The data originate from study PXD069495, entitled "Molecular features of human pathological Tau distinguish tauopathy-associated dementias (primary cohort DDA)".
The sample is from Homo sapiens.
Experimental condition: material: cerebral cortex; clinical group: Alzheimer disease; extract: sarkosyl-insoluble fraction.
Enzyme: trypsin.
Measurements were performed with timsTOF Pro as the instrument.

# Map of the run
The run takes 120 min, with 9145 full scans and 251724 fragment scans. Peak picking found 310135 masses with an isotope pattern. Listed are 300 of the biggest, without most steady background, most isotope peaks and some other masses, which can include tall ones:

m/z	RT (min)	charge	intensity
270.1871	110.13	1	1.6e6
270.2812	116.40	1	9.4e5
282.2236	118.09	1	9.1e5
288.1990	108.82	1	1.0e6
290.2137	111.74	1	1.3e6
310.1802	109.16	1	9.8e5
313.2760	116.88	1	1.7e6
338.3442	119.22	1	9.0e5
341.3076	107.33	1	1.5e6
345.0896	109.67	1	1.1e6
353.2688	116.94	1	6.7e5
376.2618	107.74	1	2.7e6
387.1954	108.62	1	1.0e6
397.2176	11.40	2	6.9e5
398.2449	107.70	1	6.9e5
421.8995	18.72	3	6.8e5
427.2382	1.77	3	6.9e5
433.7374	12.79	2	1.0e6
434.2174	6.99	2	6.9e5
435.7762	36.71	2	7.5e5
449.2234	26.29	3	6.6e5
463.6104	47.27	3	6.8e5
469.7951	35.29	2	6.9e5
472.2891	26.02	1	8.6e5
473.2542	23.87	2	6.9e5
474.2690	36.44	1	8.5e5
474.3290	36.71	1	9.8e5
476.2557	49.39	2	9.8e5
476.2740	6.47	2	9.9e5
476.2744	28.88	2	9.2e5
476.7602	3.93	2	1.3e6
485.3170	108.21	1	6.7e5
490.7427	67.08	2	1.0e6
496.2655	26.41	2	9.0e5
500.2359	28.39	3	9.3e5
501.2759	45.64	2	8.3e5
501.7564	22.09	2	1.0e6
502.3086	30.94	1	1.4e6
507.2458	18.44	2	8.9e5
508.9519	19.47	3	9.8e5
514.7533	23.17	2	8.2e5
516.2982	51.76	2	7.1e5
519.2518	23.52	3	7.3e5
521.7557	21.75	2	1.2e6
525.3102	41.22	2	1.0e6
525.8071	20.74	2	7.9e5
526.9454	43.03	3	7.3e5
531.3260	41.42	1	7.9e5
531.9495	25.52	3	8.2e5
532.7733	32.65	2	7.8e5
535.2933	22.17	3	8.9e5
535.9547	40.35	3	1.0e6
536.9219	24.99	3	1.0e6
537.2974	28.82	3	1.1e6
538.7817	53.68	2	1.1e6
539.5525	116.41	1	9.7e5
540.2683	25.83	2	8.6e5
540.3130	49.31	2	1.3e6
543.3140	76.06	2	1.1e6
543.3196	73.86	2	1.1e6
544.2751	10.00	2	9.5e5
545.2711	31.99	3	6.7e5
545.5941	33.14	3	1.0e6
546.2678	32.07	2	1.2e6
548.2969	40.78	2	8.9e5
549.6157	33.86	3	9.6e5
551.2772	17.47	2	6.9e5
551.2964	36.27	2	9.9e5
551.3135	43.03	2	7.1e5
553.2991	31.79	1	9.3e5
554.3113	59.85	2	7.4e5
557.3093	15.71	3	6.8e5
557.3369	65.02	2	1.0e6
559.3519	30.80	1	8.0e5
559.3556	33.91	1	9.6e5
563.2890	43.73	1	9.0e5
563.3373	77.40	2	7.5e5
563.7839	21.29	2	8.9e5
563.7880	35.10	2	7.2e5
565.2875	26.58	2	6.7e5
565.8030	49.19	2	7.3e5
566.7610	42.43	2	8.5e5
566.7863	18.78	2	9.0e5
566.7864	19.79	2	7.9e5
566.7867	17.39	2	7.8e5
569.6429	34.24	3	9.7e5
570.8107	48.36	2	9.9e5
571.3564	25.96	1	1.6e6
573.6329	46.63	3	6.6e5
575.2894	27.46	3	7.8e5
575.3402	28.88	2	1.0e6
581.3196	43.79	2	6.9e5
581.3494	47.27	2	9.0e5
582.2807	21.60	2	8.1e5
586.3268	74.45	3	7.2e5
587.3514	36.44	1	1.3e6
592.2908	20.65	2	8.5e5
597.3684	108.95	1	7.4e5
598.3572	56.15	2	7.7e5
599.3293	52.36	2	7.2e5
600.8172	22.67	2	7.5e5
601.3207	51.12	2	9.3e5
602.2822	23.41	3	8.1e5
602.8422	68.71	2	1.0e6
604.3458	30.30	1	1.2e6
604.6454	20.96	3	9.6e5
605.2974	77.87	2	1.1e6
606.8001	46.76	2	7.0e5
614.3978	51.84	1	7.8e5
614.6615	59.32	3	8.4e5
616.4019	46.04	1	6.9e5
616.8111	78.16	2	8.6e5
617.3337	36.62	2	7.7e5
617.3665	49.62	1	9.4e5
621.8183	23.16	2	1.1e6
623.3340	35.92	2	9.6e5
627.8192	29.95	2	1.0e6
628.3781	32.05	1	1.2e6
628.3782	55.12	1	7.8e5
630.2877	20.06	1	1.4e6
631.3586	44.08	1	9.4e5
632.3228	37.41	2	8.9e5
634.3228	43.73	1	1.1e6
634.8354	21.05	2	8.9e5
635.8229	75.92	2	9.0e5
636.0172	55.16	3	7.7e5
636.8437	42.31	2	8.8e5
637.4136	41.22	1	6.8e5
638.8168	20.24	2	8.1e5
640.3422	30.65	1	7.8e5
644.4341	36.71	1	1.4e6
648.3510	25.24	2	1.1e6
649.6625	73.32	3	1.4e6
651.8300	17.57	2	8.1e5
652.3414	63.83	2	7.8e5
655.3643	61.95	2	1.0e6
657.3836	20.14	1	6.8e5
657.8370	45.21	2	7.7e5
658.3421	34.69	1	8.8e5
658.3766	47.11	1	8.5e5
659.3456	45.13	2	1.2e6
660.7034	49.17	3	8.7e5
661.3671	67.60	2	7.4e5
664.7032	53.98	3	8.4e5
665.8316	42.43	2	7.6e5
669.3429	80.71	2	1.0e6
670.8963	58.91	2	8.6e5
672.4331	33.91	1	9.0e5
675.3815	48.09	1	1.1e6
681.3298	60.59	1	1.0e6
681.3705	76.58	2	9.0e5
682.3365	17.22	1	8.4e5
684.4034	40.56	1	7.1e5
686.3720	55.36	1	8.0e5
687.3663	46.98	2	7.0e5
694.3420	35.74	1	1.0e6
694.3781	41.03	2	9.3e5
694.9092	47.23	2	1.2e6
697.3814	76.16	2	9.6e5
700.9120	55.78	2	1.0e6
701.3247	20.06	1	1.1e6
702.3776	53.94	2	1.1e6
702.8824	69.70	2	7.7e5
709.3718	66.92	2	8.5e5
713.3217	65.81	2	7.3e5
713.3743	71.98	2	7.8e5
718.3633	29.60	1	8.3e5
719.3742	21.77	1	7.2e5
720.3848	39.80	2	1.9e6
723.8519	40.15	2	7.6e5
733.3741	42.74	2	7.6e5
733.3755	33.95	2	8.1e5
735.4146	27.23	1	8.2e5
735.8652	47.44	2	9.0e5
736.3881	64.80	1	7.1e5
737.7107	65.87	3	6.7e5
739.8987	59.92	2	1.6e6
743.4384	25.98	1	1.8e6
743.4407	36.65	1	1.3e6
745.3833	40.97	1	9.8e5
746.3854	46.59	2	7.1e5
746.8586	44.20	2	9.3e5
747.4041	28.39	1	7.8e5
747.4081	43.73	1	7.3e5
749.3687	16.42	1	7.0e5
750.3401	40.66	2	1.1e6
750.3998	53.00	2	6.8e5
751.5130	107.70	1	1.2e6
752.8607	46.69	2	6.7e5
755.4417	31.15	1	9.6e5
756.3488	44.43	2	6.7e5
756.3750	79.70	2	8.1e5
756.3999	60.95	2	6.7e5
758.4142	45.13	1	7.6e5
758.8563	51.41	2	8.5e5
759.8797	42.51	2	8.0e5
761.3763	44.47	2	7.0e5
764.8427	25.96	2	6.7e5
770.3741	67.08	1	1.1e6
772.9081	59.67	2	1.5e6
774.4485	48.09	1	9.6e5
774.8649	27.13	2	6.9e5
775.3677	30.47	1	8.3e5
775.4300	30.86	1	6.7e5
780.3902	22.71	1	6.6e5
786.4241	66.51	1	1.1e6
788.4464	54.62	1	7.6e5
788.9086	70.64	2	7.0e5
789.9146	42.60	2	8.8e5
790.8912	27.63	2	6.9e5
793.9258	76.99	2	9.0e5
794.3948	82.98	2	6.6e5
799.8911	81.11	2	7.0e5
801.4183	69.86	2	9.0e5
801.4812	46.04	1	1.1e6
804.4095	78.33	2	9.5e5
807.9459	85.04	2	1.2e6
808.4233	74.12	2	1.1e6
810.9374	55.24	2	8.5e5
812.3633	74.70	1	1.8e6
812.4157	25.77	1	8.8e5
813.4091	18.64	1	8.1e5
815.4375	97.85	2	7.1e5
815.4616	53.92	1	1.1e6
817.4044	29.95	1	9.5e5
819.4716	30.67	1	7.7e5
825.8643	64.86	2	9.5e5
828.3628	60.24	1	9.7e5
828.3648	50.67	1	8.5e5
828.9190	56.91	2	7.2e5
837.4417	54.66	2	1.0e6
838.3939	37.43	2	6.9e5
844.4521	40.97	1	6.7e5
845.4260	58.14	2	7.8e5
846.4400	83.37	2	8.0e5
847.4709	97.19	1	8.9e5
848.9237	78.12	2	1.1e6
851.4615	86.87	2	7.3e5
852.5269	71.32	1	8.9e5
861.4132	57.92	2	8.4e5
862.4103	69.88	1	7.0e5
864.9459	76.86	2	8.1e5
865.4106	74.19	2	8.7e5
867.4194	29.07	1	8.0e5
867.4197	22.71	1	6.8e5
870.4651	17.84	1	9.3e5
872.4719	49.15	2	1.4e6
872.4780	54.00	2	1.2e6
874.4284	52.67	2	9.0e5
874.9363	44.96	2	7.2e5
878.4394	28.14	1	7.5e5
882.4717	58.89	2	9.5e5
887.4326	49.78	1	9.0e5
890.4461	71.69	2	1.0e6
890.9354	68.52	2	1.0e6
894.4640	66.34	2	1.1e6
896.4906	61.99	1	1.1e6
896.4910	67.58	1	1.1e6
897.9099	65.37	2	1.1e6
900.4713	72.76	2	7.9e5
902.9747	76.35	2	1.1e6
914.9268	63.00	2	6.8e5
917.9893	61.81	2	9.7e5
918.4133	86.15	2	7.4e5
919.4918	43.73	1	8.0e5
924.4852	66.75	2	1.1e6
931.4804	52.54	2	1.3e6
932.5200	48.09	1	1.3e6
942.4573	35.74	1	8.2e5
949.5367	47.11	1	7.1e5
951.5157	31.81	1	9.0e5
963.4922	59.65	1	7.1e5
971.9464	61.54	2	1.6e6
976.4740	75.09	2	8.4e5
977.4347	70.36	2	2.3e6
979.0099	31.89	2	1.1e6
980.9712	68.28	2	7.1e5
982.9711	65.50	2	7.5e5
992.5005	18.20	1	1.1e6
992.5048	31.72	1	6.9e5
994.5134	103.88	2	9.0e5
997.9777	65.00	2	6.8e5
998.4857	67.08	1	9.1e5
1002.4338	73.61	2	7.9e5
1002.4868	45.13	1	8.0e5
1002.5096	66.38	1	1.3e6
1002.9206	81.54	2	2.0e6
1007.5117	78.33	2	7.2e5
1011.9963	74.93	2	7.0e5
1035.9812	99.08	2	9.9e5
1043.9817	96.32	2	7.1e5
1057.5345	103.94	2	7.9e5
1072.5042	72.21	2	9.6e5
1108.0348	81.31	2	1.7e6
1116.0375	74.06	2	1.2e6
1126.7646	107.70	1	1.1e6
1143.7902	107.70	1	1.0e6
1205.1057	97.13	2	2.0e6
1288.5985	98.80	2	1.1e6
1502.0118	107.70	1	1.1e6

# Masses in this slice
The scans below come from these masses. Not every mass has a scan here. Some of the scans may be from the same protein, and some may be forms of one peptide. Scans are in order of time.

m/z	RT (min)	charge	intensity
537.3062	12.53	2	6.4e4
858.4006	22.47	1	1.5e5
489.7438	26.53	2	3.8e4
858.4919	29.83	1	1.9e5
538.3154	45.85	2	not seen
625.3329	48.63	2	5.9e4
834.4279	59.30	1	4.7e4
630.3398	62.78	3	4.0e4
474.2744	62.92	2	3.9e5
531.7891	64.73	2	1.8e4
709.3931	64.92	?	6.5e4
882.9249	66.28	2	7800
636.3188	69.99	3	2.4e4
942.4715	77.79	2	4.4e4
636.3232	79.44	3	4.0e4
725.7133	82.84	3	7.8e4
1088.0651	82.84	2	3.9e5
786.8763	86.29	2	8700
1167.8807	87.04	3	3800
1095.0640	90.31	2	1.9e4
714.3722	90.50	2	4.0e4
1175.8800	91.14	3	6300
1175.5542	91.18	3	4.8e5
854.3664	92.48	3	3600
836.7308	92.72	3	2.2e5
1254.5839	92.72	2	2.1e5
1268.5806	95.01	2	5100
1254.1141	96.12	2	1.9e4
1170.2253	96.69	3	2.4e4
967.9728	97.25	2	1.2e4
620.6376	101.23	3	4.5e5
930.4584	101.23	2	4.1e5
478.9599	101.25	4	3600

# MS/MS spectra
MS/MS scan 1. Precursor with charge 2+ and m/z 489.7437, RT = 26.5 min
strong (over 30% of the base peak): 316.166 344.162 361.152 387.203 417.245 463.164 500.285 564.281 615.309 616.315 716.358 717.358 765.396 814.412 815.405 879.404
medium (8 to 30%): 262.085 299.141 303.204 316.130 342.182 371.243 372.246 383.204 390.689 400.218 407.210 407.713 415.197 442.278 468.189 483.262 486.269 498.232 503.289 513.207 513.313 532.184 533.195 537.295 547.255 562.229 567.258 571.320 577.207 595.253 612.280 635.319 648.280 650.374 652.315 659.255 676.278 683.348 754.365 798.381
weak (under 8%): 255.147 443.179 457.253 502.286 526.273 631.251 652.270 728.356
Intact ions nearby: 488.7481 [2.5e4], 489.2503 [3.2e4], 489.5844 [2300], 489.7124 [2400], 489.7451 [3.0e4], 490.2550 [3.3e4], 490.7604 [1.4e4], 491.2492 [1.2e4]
Call: VN(-17.03)FAM(+15.99)NVGK - 0.40
Source protein: Pyruvate kinase PKM (PKM, P14618), if the peptide is right
Peak labels:
815.405,y_8-CH4SO
564.281,y_5
879.404,y_8
316.166,a_3
500.285,y_5-CH4SO
387.203,a_4
361.152,int M(+15.99)NV
417.245,y_4
344.162,b_3
463.164,int N(-17.03)FAM(+15.99)
676.278,b_6
303.204,y_3
612.280,b_6-CH4SO
635.319,y_6
571.320,y_6-CH4SO
316.130,int N(-17.03)FA
415.197,b_4
659.255,b_6-NH3
400.218,y_4-NH3
562.229,b_5
498.232,b_5-CH4SO
547.255,y_5-NH3
648.280,a_6

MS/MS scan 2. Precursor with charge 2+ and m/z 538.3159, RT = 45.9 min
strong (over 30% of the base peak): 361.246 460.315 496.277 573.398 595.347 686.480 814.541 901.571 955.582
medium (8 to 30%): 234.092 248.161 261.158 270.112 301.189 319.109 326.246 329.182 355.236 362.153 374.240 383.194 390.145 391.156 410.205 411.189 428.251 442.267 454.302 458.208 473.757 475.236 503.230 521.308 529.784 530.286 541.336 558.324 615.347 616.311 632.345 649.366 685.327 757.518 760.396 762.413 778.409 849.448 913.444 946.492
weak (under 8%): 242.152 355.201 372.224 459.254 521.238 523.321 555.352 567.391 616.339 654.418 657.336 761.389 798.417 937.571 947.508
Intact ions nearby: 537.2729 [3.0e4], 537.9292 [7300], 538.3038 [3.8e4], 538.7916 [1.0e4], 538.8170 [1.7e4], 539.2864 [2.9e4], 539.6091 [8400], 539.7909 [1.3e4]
Call: C(+71.04)SGAIIVLTK - 0.99
Source protein: Pyruvate kinase PKM (PKM, P14618)
Peak labels:
814.541,y_8
573.398,y_5
901.571,y_9
361.246,y_3
460.315,y_4
686.480,y_6
757.518,y_7
329.182,int SGAI
390.145,b_4
503.230,b_5
319.109,b_3
248.161,y_2
355.236,int GAII
326.246,int IIV
616.311,b_6
475.236,a_5
234.092,a_2
362.153,a_4
242.152,int GAI

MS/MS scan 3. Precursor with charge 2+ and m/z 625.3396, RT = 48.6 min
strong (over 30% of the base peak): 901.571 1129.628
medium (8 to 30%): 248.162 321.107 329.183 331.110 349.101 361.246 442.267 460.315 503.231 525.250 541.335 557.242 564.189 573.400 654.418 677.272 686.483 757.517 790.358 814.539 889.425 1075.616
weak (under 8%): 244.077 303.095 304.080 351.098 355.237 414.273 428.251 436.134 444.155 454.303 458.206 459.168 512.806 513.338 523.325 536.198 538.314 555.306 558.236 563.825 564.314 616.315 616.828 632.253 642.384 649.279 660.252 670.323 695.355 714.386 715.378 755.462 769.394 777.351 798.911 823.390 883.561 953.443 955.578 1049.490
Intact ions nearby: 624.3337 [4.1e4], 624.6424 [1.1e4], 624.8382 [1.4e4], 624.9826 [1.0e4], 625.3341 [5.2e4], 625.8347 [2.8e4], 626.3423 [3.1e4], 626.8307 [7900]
Relative to scan 2, this peptide measures about 174.05 Da heavier. Recurring here: scan 2's y_2, y_3, y_4, y_5, y_6, y_7, y_8 and y_9. Shifted by that mass: that scan's b_4 to 564.189 (b_5 here), b_5 to 677.272 (b_6 here), b_6 to 790.358 (b_7 here).
Call: C(+71.04)C(+71.04)SGAIIVLTK - 0.99
Source protein: Pyruvate kinase PKM (PKM, P14618)
Peak labels:
901.571,y_9
814.539,y_8
573.400,y_5
460.315,y_4
321.107,a_2
686.483,y_6
361.246,y_3
1075.616,y_10
677.272,b_6
349.101,b_2
757.517,y_7
790.358,b_7
564.189,b_5
248.162,y_2
329.183,int SGAI
889.425,b_8
883.561,y_9-H2O
616.828,precursor-NH3++
649.279,a_6
536.198,a_5
538.314,y_10++
436.134,b_3
355.237,int GAII

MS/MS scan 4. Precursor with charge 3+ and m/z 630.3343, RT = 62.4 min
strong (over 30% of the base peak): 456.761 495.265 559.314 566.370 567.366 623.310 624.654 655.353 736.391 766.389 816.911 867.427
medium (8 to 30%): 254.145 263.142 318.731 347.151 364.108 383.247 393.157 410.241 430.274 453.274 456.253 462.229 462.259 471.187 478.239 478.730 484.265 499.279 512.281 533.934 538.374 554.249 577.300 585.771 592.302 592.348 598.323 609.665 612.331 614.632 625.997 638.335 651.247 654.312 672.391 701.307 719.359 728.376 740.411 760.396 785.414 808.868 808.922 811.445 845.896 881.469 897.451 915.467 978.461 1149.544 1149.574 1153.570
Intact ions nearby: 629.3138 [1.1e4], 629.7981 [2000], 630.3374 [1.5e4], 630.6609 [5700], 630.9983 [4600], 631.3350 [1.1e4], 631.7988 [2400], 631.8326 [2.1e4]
Call: AGKPVIC(+71.04)AT(-18.01)QMLESM(+15.99)IK - 0.90
Source protein: Pyruvate kinase PKM (PKM, P14618)
Peak labels:
736.391,y_6
566.370,b_6
623.310,y_5
816.911,y_14++
624.654,precursor-NH3+++
867.427,y_7
453.274,b_5
672.391,y_6-CH4SO
811.445,b_8
538.374,a_6
1149.574,y_10
740.411,b_7
638.335,int PVIC(+71.04)AT(-18.01)
577.300,b_11++
719.359,y_6-NH3
978.461,y_8-NH3
1153.570,b_11

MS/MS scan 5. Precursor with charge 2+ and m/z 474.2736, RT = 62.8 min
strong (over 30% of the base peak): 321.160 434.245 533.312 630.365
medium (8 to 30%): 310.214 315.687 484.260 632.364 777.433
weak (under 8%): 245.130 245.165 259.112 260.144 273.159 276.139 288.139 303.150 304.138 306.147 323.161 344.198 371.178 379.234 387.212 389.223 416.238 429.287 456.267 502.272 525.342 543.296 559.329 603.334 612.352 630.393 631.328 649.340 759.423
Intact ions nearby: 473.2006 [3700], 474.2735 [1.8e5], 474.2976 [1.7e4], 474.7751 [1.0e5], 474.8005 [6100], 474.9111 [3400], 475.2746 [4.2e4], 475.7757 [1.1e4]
Call: GIFPVLC(+71.04)K - 0.99
Source protein: Pyruvate kinase PKM (PKM, P14618)
Peak labels:
630.365,y_5
434.245,y_3
321.160,y_2
533.312,y_4
777.433,y_6
315.687,y_5++
310.214,int PVL
484.260,int PVLC(+71.04)
288.139,int LC(+71.04)
260.144,int LC(+71.04)-CO
344.198,int FPV
303.150,y_2-H2O
304.138,y_2-NH3
389.223,y_6++
245.130,int FP

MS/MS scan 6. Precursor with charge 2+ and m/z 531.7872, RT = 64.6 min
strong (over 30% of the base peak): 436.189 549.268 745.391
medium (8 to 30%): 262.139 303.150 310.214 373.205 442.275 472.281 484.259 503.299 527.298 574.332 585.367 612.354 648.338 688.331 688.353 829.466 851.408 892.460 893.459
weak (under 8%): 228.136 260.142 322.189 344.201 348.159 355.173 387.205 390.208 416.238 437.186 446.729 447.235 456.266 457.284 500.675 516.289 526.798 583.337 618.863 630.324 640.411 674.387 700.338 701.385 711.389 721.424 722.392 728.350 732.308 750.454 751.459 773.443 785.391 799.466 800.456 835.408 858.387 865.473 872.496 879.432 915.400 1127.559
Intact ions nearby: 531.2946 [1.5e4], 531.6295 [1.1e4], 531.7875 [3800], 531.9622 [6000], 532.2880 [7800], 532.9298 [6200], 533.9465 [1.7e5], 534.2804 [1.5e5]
Compared with scan 5, this peptide measures about 115.03 Da heavier. Moved by the same mass, divided by the ion's charge: scan 5's y_2 to 436.189 (y_3 here), y_3 to 549.268 (y_4 here), y_4 to 648.338 (y_5 here), y_5 to 745.391 (y_6 here), y_5++ to 373.205 (y_6++ here).
Call: GIFPVLC(+71.04)KD - 0.99
Source protein: Pyruvate kinase PKM (PKM, P14618)
Peak labels:
745.391,y_6
549.268,y_4
436.189,y_3
648.338,y_5
893.459,y_7 iso1
303.150,int C(+71.04)K
892.460,y_7
373.205,y_6++
612.354,int PVLC(+71.04)K
310.214,int PVL
262.139,y_2
484.259,int PVLC(+71.04)
387.205,int VLC(+71.04)
630.324,y_5-H2O
457.284,int IFPV
456.266,b_8-H2O++
446.729,y_7++
728.350,y_6-NH3

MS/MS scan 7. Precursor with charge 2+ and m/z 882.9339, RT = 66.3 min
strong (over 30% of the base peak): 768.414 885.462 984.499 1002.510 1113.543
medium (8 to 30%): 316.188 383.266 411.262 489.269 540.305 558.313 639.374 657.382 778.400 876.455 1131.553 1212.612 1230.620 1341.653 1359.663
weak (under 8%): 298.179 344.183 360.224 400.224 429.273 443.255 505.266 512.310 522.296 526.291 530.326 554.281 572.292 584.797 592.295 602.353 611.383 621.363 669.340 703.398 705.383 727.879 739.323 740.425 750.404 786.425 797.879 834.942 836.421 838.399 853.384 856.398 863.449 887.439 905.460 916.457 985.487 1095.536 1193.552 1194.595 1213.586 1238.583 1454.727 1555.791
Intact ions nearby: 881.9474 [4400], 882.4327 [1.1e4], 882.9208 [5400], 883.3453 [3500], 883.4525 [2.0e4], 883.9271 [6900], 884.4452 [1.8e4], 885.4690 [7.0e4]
Call: AVLDGADC(+71.04)IMLSGETAK - 0.80
Source protein: Pyruvate kinase PKM (PKM, P14618) (or a close relative), if the peptide is right
Peak labels:
836.421,y_8
705.383,y_7
592.295,y_6
838.399,y_16-H2O++
505.266,y_5
1238.583,y_11
797.879,y_15++

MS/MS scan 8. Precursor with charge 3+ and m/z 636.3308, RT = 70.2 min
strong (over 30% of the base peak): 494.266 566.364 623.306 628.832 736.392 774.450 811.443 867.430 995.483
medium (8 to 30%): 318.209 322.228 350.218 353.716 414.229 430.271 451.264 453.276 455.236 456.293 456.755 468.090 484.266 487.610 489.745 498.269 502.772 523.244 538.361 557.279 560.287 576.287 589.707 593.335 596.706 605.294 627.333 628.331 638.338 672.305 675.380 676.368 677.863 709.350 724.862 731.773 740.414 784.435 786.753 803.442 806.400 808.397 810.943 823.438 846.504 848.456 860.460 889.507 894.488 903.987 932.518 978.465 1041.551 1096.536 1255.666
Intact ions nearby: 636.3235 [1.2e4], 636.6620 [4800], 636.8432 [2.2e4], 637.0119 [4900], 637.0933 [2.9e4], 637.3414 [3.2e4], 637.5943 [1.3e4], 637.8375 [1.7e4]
Compared with scan 4, the neutral mass is about 17.99 Da heavier. The peaks in common include scan 4's b_5, b_6, b_7, b_8, y_5, y_6 and y_7.
Call: AGKPVIC(+71.04)ATQMLESM(+15.99)IK - 0.99
Source protein: Pyruvate kinase PKM (PKM, P14618)
Peak labels:
736.392,y_6
867.430,y_7
566.364,b_6
995.483,y_8
623.306,y_5
494.266,y_4
811.443,b_8
740.414,b_7
605.294,y_5-H2O
453.276,b_5
489.745,y_8-NH3++
1096.536,y_9
978.465,y_8-NH3
456.755,b_9++
894.488,b_9-H2O

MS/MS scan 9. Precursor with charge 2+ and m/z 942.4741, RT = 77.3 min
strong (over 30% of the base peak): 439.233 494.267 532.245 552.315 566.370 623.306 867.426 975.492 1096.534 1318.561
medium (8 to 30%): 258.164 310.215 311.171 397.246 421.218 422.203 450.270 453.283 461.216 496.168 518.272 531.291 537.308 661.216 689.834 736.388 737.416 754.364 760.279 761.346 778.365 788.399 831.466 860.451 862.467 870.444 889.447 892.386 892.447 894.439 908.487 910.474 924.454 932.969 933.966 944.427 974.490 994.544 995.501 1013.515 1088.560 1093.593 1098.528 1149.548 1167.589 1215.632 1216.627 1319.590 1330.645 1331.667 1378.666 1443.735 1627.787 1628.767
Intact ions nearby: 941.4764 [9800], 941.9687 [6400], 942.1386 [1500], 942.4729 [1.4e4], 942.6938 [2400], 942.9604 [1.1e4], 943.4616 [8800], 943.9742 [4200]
Against scan 8, this peptide measures about 23.04 Da lighter. Shared peaks include that scan's b_5, b_6, y_4, y_5, y_6, y_7, y_8 and y_9. Moved by the same mass: that scan's b_8 to 788.399.
Call: AGKPVIC(+47.98)ATQMLESM(+15.99)IK - 0.90
Source protein: Pyruvate kinase PKM (PKM, P14618)
Peak labels:
566.370,b_6
623.306,y_5
494.267,y_4
867.426,y_7
1096.534,y_9
532.245,int PVIC(+47.98)A
1318.561,y_11
453.283,b_5
995.501,y_8
788.399,b_8
736.388,y_6
1149.548,y_10-H2O
910.474,precursor-CH4SO++
933.966,precursor-NH3++
310.215,int PVI
889.447,b_9
1627.787,y_14
1167.589,y_10

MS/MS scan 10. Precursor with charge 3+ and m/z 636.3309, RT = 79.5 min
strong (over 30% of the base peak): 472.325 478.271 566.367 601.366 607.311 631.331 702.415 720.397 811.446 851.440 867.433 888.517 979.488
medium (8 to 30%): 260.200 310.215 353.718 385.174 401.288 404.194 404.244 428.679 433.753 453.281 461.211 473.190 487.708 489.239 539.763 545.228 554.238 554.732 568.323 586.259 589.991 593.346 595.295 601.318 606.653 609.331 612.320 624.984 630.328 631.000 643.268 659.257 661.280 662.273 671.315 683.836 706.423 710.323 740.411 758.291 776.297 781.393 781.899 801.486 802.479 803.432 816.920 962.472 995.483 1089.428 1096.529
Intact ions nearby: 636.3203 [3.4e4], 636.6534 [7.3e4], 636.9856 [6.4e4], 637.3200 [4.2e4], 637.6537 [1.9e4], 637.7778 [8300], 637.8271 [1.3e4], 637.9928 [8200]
The same precursor as scan 8, but 9 min later. A modification may sit on another residue here, which would move the fragments between the two sites. Shared peaks include that scan's b_5, b_6, b_7, b_8, y_7, y_8 and y_9.
Call: AGKPVIC(+71.04)ATQM(+15.99)LESMIK - 0.99
Source protein: Pyruvate kinase PKM (PKM, P14618)
Peak labels:
720.397,y_6
566.367,b_6
607.311,y_5
867.433,y_7
478.271,y_4
811.446,b_8
671.315,y_11++
453.281,b_5
740.411,b_7
630.328,precursor-H2O+++
803.432,y_7-CH4SO
310.215,int PVI
260.200,y_2
539.763,y_9-H2O++
995.483,y_8
1096.529,y_9
816.920,y_14-H2O++
489.239,y_8-H2O++

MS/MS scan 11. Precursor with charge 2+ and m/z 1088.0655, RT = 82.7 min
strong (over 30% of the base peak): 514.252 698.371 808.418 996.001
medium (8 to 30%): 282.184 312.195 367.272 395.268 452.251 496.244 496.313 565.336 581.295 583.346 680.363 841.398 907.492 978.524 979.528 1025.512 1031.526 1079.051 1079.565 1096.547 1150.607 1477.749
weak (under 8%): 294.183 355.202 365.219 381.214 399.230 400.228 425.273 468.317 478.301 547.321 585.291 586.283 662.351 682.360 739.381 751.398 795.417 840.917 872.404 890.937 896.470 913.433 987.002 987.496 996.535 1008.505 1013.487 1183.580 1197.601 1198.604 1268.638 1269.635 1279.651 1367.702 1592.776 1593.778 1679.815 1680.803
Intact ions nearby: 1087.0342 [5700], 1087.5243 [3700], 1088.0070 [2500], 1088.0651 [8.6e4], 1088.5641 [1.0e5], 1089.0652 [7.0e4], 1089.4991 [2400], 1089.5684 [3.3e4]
Call: LAPITSDPTEATAVGAVEASFK - 0.99
Source protein: Pyruvate kinase PKM (PKM, P14618)
Peak labels:
996.001,y_20++
698.371,b_7
514.252,int PITSD
808.418,y_8
1477.749,y_15
1079.565,y_11
581.295,y_5
680.363,y_6
496.313,b_5
907.492,y_9
395.268,b_4
565.336,b_6-H2O
583.346,b_6
1150.607,y_12
452.251,y_4
1079.051,precursor-H2O++
1031.526,y_21++
367.272,a_4
979.528,y_10 iso1
1025.512,b_10
1096.547,b_11
978.524,y_10
282.184,b_3
294.183,y_2
751.398,y_7
478.301,b_5-H2O
381.214,y_3
987.496,y_20-NH3++
1367.702,b_14
1593.778,y_16 iso1
896.470,b_9
739.381,y_15++
1198.604,b_12 iso1
1592.776,y_16
1197.601,b_12
468.317,a_5
1679.815,y_17
662.351,y_6-H2O
890.937,y_18++
1279.651,y_13
1269.635,b_13 iso1
987.002,y_20-H2O++
1268.638,b_13
795.417,b_8

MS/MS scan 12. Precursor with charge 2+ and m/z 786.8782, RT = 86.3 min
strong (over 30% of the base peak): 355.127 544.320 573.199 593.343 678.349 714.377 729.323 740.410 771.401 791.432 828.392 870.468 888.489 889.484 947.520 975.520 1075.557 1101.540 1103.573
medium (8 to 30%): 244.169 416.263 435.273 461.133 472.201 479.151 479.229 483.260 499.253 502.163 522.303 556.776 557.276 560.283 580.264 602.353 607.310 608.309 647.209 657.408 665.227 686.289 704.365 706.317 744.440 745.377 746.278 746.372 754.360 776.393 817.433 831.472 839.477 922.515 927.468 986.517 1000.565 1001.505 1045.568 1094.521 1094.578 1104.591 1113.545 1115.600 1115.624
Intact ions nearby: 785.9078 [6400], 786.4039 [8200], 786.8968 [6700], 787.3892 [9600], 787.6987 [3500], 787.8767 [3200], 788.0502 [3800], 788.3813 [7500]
Call: EQDVDM(+15.99)VFASFIR - 0.99
Source protein: Pyruvate kinase PKM (PKM, P14618)
Peak labels:
740.410,y_6
1101.540,y_9
593.343,y_5
355.127,b_3-H2O
839.477,y_7
522.303,y_4
435.273,y_3
986.517,y_8
922.515,y_8-CH4SO
472.201,b_4

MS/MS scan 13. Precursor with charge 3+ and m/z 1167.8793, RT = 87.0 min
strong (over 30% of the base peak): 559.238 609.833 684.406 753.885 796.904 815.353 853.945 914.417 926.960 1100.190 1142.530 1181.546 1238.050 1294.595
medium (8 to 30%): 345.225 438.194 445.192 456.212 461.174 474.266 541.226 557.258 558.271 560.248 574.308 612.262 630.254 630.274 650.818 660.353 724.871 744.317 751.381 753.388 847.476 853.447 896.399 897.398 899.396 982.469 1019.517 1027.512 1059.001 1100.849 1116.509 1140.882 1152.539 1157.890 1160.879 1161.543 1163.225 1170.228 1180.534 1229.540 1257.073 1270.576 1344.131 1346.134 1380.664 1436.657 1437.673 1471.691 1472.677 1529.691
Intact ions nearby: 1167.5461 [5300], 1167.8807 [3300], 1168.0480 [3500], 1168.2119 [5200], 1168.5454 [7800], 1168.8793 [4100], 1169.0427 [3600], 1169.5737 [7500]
Call: AEGSDVANAVLDGADC(+47.98)IM(+15.99)LSGETAKGDYPLEAVR - 0.85
Source protein: Pyruvate kinase PKM (PKM, P14618)
Peak labels:
914.417,b_10
796.904,y_15++
1294.595,y_24++
1238.050,y_23++
926.960,y_17++
1181.546,b_13-H2O
684.406,y_6
815.353,b_9
559.238,b_6
753.885,y_14++ iso1
853.945,y_16++ iso1
609.833,y_11++
1142.530,b_12
1180.534,y_22++
753.388,y_14++
1344.131,y_25++
1027.512,b_11
853.447,y_16++
630.274,b_7
744.317,b_8
1019.517,y_9
847.476,y_7
574.308,y_10++
660.353,y_12++
1059.001,y_19++
541.226,b_6-H2O
1116.509,y_20++
474.266,y_4
1270.576,b_14
897.398,b_10-NH3
896.399,b_10-H2O
345.225,y_3
1436.657,y_27++
612.262,b_7-H2O
724.871,y_13++
1229.540,y_23-NH3++

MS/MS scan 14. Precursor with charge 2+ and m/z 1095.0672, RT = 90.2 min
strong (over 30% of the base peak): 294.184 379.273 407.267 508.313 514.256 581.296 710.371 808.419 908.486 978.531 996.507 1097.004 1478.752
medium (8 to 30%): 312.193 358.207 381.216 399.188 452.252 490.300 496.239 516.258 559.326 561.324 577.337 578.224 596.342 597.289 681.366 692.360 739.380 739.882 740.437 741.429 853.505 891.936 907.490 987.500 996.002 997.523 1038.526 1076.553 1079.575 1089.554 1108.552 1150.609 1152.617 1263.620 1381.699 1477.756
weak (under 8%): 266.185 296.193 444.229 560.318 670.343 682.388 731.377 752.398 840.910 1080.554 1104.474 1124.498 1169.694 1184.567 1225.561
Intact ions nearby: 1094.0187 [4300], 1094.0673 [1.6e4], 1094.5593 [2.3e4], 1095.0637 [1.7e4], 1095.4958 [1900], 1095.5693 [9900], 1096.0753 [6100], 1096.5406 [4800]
Call: no peptide assigned

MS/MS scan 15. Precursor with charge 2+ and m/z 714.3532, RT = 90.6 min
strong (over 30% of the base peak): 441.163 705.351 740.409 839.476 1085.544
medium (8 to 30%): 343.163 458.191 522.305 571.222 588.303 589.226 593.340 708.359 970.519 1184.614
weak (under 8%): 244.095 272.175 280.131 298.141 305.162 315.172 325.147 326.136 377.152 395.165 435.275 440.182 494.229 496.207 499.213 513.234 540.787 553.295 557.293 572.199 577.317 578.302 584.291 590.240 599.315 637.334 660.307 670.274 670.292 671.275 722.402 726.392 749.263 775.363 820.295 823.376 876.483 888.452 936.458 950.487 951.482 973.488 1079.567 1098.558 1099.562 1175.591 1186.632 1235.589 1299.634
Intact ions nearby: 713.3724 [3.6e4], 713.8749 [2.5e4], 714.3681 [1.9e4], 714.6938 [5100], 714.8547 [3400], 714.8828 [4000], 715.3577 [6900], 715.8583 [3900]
Against scan 12, this peptide measures about 145.05 Da lighter. The peaks in common include scan 12's y_3, y_4, y_5, y_6 and y_7.
Call: QDVDMVFASFIR - 0.99
Source protein: Pyruvate kinase PKM (PKM, P14618)
Peak labels:
740.409,y_6
705.351,precursor-H2O++
441.163,b_4-NH3
839.476,y_7
1085.544,y_9
970.519,y_8
1184.614,y_10
593.340,y_5
522.305,y_4
343.163,b_3
589.226,b_5
571.222,b_5-H2O
458.191,b_4
440.182,b_4-H2O
671.275,b_6-NH3
670.292,b_6-H2O
572.199,b_5-NH3
435.275,y_3
326.136,b_3-NH3
722.402,y_6-H2O
1299.634,y_11
584.291,y_10-NH3++
244.095,b_2
325.147,b_3-H2O
315.172,a_3
1235.589,b_11-H2O

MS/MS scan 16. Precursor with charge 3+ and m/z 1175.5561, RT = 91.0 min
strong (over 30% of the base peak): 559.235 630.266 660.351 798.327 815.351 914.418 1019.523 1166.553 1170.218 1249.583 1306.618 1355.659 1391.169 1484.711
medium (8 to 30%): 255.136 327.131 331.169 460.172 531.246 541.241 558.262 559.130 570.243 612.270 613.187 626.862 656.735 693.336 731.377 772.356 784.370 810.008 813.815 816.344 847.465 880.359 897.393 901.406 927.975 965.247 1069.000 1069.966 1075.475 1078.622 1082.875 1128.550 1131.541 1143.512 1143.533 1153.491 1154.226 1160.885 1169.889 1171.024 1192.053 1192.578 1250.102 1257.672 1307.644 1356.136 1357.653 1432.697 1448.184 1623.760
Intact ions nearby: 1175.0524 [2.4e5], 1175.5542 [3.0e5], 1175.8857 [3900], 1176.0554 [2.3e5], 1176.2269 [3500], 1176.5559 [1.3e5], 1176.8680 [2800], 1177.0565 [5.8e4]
Against scan 13, this peptide measures about 23.03 Da heavier. Shared peaks include that scan's b_6, b_7, b_9, b_10, y_7, y_9 and y_12++. Shifted by that mass, divided by the ion's charge: that scan's y_22++ to 1192.053, y_23++ to 1249.583, y_25++ to 1355.659, y_27++ to 1448.184.
Call: AEGSDVANAVLDGADC(+71.04)IM(+15.99)LSGETAKGDYPLEAVR - 0.90
Source protein: Pyruvate kinase PKM (PKM, P14618)
Peak labels:
559.235,b_6
815.351,b_9
1355.659,y_25++
1170.218,precursor-NH3+++ iso1
914.418,b_10
1249.583,y_23++
1391.169,y_26++
1019.523,y_9
660.351,y_12++
798.327,b_9-NH3
630.266,b_7
1192.053,y_22++
460.172,b_5
847.465,y_7
1154.226,precursor-CH4SO+++
1169.889,precursor-NH3+++
1448.184,y_27++
897.393,b_10-NH3
612.270,b_7-H2O
327.131,b_4-H2O

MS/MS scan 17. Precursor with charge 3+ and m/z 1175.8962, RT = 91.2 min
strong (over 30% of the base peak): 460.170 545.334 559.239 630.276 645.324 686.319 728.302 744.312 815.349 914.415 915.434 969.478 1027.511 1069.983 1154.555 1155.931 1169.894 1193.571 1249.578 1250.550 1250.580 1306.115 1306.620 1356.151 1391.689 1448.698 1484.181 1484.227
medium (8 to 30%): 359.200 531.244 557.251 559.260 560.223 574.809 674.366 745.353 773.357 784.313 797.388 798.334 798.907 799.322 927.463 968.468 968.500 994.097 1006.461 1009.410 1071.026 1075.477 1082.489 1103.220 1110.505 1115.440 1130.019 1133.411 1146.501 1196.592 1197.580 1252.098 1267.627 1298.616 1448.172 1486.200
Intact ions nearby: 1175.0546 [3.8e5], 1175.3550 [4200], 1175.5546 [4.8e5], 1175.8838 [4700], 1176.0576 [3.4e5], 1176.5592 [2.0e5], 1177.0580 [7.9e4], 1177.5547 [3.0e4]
Call: no confident match

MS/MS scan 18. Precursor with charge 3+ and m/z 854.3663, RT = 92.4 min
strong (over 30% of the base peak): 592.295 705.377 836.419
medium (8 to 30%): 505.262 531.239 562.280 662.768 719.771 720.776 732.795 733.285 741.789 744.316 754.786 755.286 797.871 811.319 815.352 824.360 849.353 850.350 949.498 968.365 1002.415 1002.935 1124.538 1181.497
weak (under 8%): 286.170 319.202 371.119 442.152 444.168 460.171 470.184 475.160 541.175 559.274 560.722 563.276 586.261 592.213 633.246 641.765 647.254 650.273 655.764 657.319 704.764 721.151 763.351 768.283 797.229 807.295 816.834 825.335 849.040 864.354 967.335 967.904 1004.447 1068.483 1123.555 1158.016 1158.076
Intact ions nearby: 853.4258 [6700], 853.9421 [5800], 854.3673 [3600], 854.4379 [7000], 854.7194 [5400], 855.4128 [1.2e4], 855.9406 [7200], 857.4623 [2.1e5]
Call: no confident match

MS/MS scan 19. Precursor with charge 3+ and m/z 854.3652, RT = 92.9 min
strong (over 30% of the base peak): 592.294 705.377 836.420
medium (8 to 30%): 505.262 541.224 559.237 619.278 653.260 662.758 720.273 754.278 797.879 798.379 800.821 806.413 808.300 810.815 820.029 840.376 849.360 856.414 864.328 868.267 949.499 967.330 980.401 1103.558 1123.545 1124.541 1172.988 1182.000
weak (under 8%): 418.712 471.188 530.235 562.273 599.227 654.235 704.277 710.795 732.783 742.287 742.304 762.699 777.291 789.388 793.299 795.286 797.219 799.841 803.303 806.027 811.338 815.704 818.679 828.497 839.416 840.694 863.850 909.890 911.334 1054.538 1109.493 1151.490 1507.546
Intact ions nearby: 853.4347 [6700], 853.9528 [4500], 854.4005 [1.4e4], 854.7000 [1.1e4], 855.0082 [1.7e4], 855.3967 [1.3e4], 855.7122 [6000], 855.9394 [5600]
Call: AEGSDVANAVLDGADC(+71.04)IMLSGETAK and an iron(III) ion in place of three protons (+52.911 Da), position not fixed by the fragments - 0.40
Source protein: Pyruvate kinase PKM (PKM, P14618), if the peptide is right
Peak labels:
836.420,y_8
592.294,y_6
705.377,y_7
949.499,y_9
868.267,b_9
798.379,y_15++ iso1
505.262,y_5
1124.541,y_10 iso1
967.330,b_10
1123.545,y_10
797.879,y_15++
418.712,y_8++
797.219,b_8
562.273,y_10++

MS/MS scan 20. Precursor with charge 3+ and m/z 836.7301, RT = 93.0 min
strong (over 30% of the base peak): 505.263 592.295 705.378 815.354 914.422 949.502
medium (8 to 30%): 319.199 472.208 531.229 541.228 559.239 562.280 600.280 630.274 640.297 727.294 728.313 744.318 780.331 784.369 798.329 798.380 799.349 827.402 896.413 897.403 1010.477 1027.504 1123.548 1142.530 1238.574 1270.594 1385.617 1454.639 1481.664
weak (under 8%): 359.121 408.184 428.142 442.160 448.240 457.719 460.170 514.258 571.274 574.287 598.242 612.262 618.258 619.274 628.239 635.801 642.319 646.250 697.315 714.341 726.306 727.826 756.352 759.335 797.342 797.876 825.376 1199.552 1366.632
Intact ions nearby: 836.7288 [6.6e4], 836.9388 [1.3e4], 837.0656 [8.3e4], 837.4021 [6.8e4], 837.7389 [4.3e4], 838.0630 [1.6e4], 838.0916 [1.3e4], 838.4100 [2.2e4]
Against scan 16, the neutral mass is about 1016.48 Da lighter. The peaks in common include scan 16's b_5, b_6, b_7, b_9 and b_10.
Call: AEGSDVANAVLDGADC(+71.04)IMLSGETAK - 0.99
Source protein: Pyruvate kinase PKM (PKM, P14618)
Peak labels:
705.378,y_7
592.295,y_6
505.263,y_5
914.422,b_10
815.354,b_9
949.502,y_9
559.239,b_6
1123.548,y_10
744.318,b_8
1238.574,y_11
630.274,b_7
1027.504,b_11
541.228,b_6-H2O
897.403,b_10-NH3
1385.617,b_15
798.329,b_9-NH3
1142.530,b_12
727.294,b_8-NH3
1010.477,b_11-NH3
896.413,b_10-H2O
1481.664,y_14
319.199,y_3
562.280,y_10++
1270.594,b_14
798.380,y_15++ iso1
1199.552,b_13
1366.632,y_13
359.121,int DGAD
797.342,b_9-H2O
448.240,y_4
612.262,b_7-H2O
460.170,b_5
797.876,y_15++
726.306,b_8-H2O
442.160,b_5-H2O
574.287,y_6-H2O

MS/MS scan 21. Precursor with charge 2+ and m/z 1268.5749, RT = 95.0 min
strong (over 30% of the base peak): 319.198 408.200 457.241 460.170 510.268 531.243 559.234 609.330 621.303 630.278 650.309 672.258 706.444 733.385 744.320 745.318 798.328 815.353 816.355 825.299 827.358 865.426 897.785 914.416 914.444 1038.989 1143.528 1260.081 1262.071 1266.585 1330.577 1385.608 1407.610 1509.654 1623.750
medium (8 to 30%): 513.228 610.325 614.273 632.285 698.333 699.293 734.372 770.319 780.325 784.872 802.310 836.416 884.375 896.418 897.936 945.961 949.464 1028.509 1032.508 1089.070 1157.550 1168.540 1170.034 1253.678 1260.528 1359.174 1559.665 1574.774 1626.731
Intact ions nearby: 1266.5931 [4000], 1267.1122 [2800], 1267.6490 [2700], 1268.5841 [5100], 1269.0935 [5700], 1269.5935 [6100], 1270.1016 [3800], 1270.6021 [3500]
Compared with scan 20, the neutral mass is about 27.97 Da heavier. Shared peaks include that scan's b_5, b_6, b_7, b_8, b_9, b_10, b_15 and y_3. Moved by the same mass: scan 20's y_14 to 1509.654.
Call: AEGSDVANAVLDGADC(+71.04)IMLS(+27.99)GETAK - 0.65; AEGSDVANAVLDGADC(+71.04)IMLSGETAK(+27.99) - 0.15
Too few site-determining ions to place the modification firmly.
Source protein: Pyruvate kinase PKM (PKM, P14618)
Peak labels (best match):
630.278,b_7
914.416,b_10
559.234,b_6
460.170,b_5
798.328,b_9-NH3
733.385,y_7
815.353,b_9
531.243,a_6
1038.989,y_20++
1266.585,y_11
1509.654,y_14
319.198,y_3
1260.081,precursor-NH3++
744.320,b_8
1385.608,b_15
896.418,b_10-H2O
1559.665,b_16
1168.540,y_23++

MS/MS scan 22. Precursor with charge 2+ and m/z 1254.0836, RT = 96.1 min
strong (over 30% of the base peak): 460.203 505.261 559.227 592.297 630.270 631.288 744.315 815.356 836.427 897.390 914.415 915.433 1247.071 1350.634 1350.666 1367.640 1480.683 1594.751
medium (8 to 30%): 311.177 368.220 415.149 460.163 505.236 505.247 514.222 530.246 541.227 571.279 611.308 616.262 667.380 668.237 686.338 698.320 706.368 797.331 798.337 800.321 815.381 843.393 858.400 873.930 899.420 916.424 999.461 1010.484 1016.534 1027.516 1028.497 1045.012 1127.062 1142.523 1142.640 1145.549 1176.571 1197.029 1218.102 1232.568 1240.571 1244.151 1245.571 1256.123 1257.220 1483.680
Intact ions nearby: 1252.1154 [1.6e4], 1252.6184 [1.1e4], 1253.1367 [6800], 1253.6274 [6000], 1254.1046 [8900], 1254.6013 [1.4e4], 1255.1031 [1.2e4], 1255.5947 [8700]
Call: no confident match

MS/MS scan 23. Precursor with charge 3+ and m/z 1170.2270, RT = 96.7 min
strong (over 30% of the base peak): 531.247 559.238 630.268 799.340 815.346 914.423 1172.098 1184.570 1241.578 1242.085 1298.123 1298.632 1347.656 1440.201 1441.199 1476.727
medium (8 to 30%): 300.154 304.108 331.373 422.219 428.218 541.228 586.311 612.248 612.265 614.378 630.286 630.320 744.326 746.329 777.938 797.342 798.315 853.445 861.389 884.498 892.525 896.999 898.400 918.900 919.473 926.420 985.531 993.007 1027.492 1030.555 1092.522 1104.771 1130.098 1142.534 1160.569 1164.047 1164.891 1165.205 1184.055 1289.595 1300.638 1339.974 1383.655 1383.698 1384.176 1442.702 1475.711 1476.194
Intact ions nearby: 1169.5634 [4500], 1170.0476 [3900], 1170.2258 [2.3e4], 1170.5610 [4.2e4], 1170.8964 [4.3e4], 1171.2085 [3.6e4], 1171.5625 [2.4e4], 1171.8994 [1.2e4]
Against scan 16, the neutral mass is about 15.99 Da lighter. Shared peaks include that scan's b_6, b_7, b_9 and b_10. Shifted by that mass, divided by the ion's charge: that scan's y_22++ to 1184.055, y_23++ to 1241.578, y_25++ to 1347.656, y_27++ to 1440.201.
Call: AEGSDVANAVLDGADC(+71.04)IMLSGETAKGDYPLEAVR - 0.60
Source protein: Pyruvate kinase PKM (PKM, P14618), if the peptide is right
Peak labels:
630.268,b_7
1298.632,y_24++ iso1
1347.656,y_25++
559.238,b_6
1242.085,y_23++ iso1
914.423,b_10
815.346,b_9
1298.123,y_24++
1440.201,y_27++
1241.578,y_23++
853.445,y_16++
1142.534,b_12
1475.711,y_28++
1027.492,b_11
797.342,b_9-H2O
744.326,b_8
541.228,b_6-H2O
798.315,b_9-NH3
1184.055,y_22++
1289.595,y_24-NH3++
612.265,b_7-H2O
300.154,int EAV

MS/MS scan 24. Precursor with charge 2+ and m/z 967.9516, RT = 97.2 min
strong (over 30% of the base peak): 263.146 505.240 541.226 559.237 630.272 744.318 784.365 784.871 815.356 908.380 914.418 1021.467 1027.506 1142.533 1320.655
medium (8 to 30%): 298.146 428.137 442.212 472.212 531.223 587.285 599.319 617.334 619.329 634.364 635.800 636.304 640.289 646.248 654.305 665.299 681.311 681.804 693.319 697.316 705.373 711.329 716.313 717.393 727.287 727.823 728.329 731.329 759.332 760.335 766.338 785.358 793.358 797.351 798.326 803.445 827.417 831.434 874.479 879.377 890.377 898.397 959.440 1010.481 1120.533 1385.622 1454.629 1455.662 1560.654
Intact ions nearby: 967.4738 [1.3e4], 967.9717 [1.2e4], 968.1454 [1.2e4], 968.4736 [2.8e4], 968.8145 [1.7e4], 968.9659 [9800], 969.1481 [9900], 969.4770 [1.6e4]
Compared with scan 20, this peptide measures about 573.28 Da lighter. The peaks in common include that scan's b_6, b_7, b_8, b_9, b_10, b_11, b_12 and b_15. Moved by the same mass: scan 20's y_11 to 665.299 (y_5 here), y_13 to 793.358 (y_7 here), y_14 to 908.380 (y_8 here).
Call: AEGSDVANAVLDGADC(+71.04)IML - 0.99
Source protein: Pyruvate kinase PKM (PKM, P14618)
Peak labels:
914.418,b_10
541.226,b_6-H2O
815.356,b_9
1027.506,b_11
744.318,b_8
1021.467,y_9
559.237,b_6
630.272,b_7
1142.533,b_12
263.146,y_2
908.380,y_8
1010.481,b_11-NH3
798.326,b_9-NH3
890.377,y_8-H2O
727.287,b_8-NH3
959.440,precursor-NH3++
1120.533,y_10
1385.622,b_15
665.299,y_5
797.351,b_9-H2O
793.358,y_7

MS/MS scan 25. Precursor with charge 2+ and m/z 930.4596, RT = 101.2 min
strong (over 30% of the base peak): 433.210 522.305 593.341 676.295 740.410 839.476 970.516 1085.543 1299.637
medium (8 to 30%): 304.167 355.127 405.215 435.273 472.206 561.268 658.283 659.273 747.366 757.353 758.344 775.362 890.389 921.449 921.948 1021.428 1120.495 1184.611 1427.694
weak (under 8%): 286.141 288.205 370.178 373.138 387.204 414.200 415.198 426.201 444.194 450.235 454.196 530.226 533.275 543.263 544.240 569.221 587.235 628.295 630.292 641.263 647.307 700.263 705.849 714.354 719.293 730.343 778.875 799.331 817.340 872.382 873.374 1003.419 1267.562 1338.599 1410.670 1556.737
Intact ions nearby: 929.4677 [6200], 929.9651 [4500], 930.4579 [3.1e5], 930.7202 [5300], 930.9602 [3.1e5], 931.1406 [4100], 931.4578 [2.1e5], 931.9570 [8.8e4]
Relative to scan 15, this peptide measures about 432.21 Da heavier. The peaks in common include that scan's y_4, y_5, y_6, y_7, y_8, y_9, y_10 and y_11. Moved by the same mass: that scan's b_2 to 676.295 (b_6 here), b_3 to 775.362 (b_7 here), b_4 to 890.389 (b_8 here), b_5 to 1021.428 (b_9 here).
Call: FGVEQDVDMVFASFIR - 0.99
Source protein: Pyruvate kinase PKM (PKM, P14618)
Peak labels:
740.410,y_6
1085.543,y_9
593.341,y_5
839.476,y_7
522.305,y_4
676.295,b_6
1299.637,y_11
433.210,b_4
970.516,y_8
1184.611,y_10
775.362,b_7
561.268,b_5
890.389,b_8
1427.694,y_12
435.273,y_3
1021.428,b_9
921.948,precursor-NH3++
1120.495,b_10
304.167,b_3
405.215,a_4
659.273,b_6-NH3
921.449,precursor-H2O++
658.283,b_6-H2O
472.206,int VEQD
758.344,b_7-NH3
747.366,a_7
757.353,b_7-H2O
355.127,int EQD-H2O
1556.737,y_13
778.875,y_13++
415.198,b_4-H2O
373.138,int EQD
288.205,y_2
714.354,y_12++
533.275,a_5
544.240,b_5-NH3
543.263,b_5-H2O
873.374,b_8-NH3
286.141,int GVE
1267.562,b_11
1003.419,b_9-H2O
414.200,int GVEQ
1410.670,y_12-NH3
872.382,b_8-H2O
1338.599,b_12
705.849,y_12-NH3++

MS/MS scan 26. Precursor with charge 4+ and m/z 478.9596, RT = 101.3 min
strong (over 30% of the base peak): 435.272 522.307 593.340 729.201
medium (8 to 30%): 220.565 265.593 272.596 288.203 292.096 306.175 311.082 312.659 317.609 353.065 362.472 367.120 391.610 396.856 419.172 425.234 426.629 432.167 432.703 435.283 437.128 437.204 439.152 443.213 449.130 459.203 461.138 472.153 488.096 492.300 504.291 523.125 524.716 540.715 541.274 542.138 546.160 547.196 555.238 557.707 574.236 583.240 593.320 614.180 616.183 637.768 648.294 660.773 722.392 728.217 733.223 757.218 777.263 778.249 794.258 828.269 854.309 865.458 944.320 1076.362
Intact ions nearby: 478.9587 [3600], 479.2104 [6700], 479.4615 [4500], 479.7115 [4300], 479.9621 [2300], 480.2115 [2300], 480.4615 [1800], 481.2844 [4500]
Call: FGVEQDVDMVFASFIR, carrying an iron(III) ion in place of three protons (+52.911 Da) at an undetermined site - 0.40
Source protein: Pyruvate kinase PKM (PKM, P14618), if the peptide is right
Peak labels:
522.307,y_4
435.272,y_3
593.340,y_5
729.201,b_6
504.291,y_4-H2O
288.203,y_2
828.269,b_7
722.392,y_6-H2O
614.180,b_5

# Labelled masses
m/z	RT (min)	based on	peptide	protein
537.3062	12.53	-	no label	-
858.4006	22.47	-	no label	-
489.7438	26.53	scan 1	VN(-17.03)FAM(+15.99)NVGK (only a guess)	PKM, if the peptide is right
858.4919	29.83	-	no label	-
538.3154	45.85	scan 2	C(+71.04)SGAIIVLTK	PKM
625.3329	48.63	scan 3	C(+71.04)C(+71.04)SGAIIVLTK	PKM
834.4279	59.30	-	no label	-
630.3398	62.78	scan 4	AGKPVIC(+71.04)AT(-18.01)QMLESM(+15.99)IK	PKM
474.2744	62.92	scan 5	GIFPVLC(+71.04)K	PKM
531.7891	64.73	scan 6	GIFPVLC(+71.04)KD	PKM
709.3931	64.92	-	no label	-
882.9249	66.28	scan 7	AVLDGADC(+71.04)IMLSGETAK (uncertain)	PKM (or a close relative), if the peptide is right
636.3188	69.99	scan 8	AGKPVIC(+71.04)ATQMLESM(+15.99)IK	PKM
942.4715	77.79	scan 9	AGKPVIC(+47.98)ATQMLESM(+15.99)IK	PKM
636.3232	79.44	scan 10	AGKPVIC(+71.04)ATQM(+15.99)LESMIK	PKM
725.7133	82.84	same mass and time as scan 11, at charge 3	LAPITSDPTEATAVGAVEASFK	PKM
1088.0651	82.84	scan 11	LAPITSDPTEATAVGAVEASFK	PKM
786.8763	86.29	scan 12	EQDVDM(+15.99)VFASFIR	PKM
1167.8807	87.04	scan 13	AEGSDVANAVLDGADC(+47.98)IM(+15.99)LSGETAKGDYPLEAVR	PKM
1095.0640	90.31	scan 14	no label	-
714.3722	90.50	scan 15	QDVDMVFASFIR	PKM
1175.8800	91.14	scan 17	no label	-
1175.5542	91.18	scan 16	AEGSDVANAVLDGADC(+71.04)IM(+15.99)LSGETAKGDYPLEAVR	PKM
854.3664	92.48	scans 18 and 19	AEGSDVANAVLDGADC(+71.04)IMLSGETAK with an iron(III) ion in place of three protons (+52.911 Da); the site is not settled (only a guess)	PKM, if the peptide is right
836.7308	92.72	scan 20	AEGSDVANAVLDGADC(+71.04)IMLSGETAK	PKM
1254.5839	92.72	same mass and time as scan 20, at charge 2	AEGSDVANAVLDGADC(+71.04)IMLSGETAK	PKM
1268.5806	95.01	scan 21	AEGSDVANAVLDGADC(+71.04)IMLS(+27.99)GETAK (site uncertain)	PKM
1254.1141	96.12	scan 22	no label	-
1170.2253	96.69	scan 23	AEGSDVANAVLDGADC(+71.04)IMLSGETAKGDYPLEAVR (uncertain)	PKM, if the peptide is right
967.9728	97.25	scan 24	AEGSDVANAVLDGADC(+71.04)IML	PKM
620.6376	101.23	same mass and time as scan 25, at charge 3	FGVEQDVDMVFASFIR	PKM
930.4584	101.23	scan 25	FGVEQDVDMVFASFIR	PKM
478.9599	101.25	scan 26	FGVEQDVDMVFASFIR and an iron(III) ion in place of three protons (+52.911 Da), position not fixed by the fragments (only a guess)	PKM, if the peptide is right

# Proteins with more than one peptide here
- Scans 2, 3, 4, 5, 6, 8, 9, 10, 11, 12, 13, 15, 16, 20, 21, 24 and 25: 12 peptides of Pyruvate kinase PKM (PKM, P14618). These scans cover residues 231-246, 320-336, 343-376, 401-433 and 468-476 of its 531 residues. Scans 1, 7, 19, 23 and 26 may belong here too.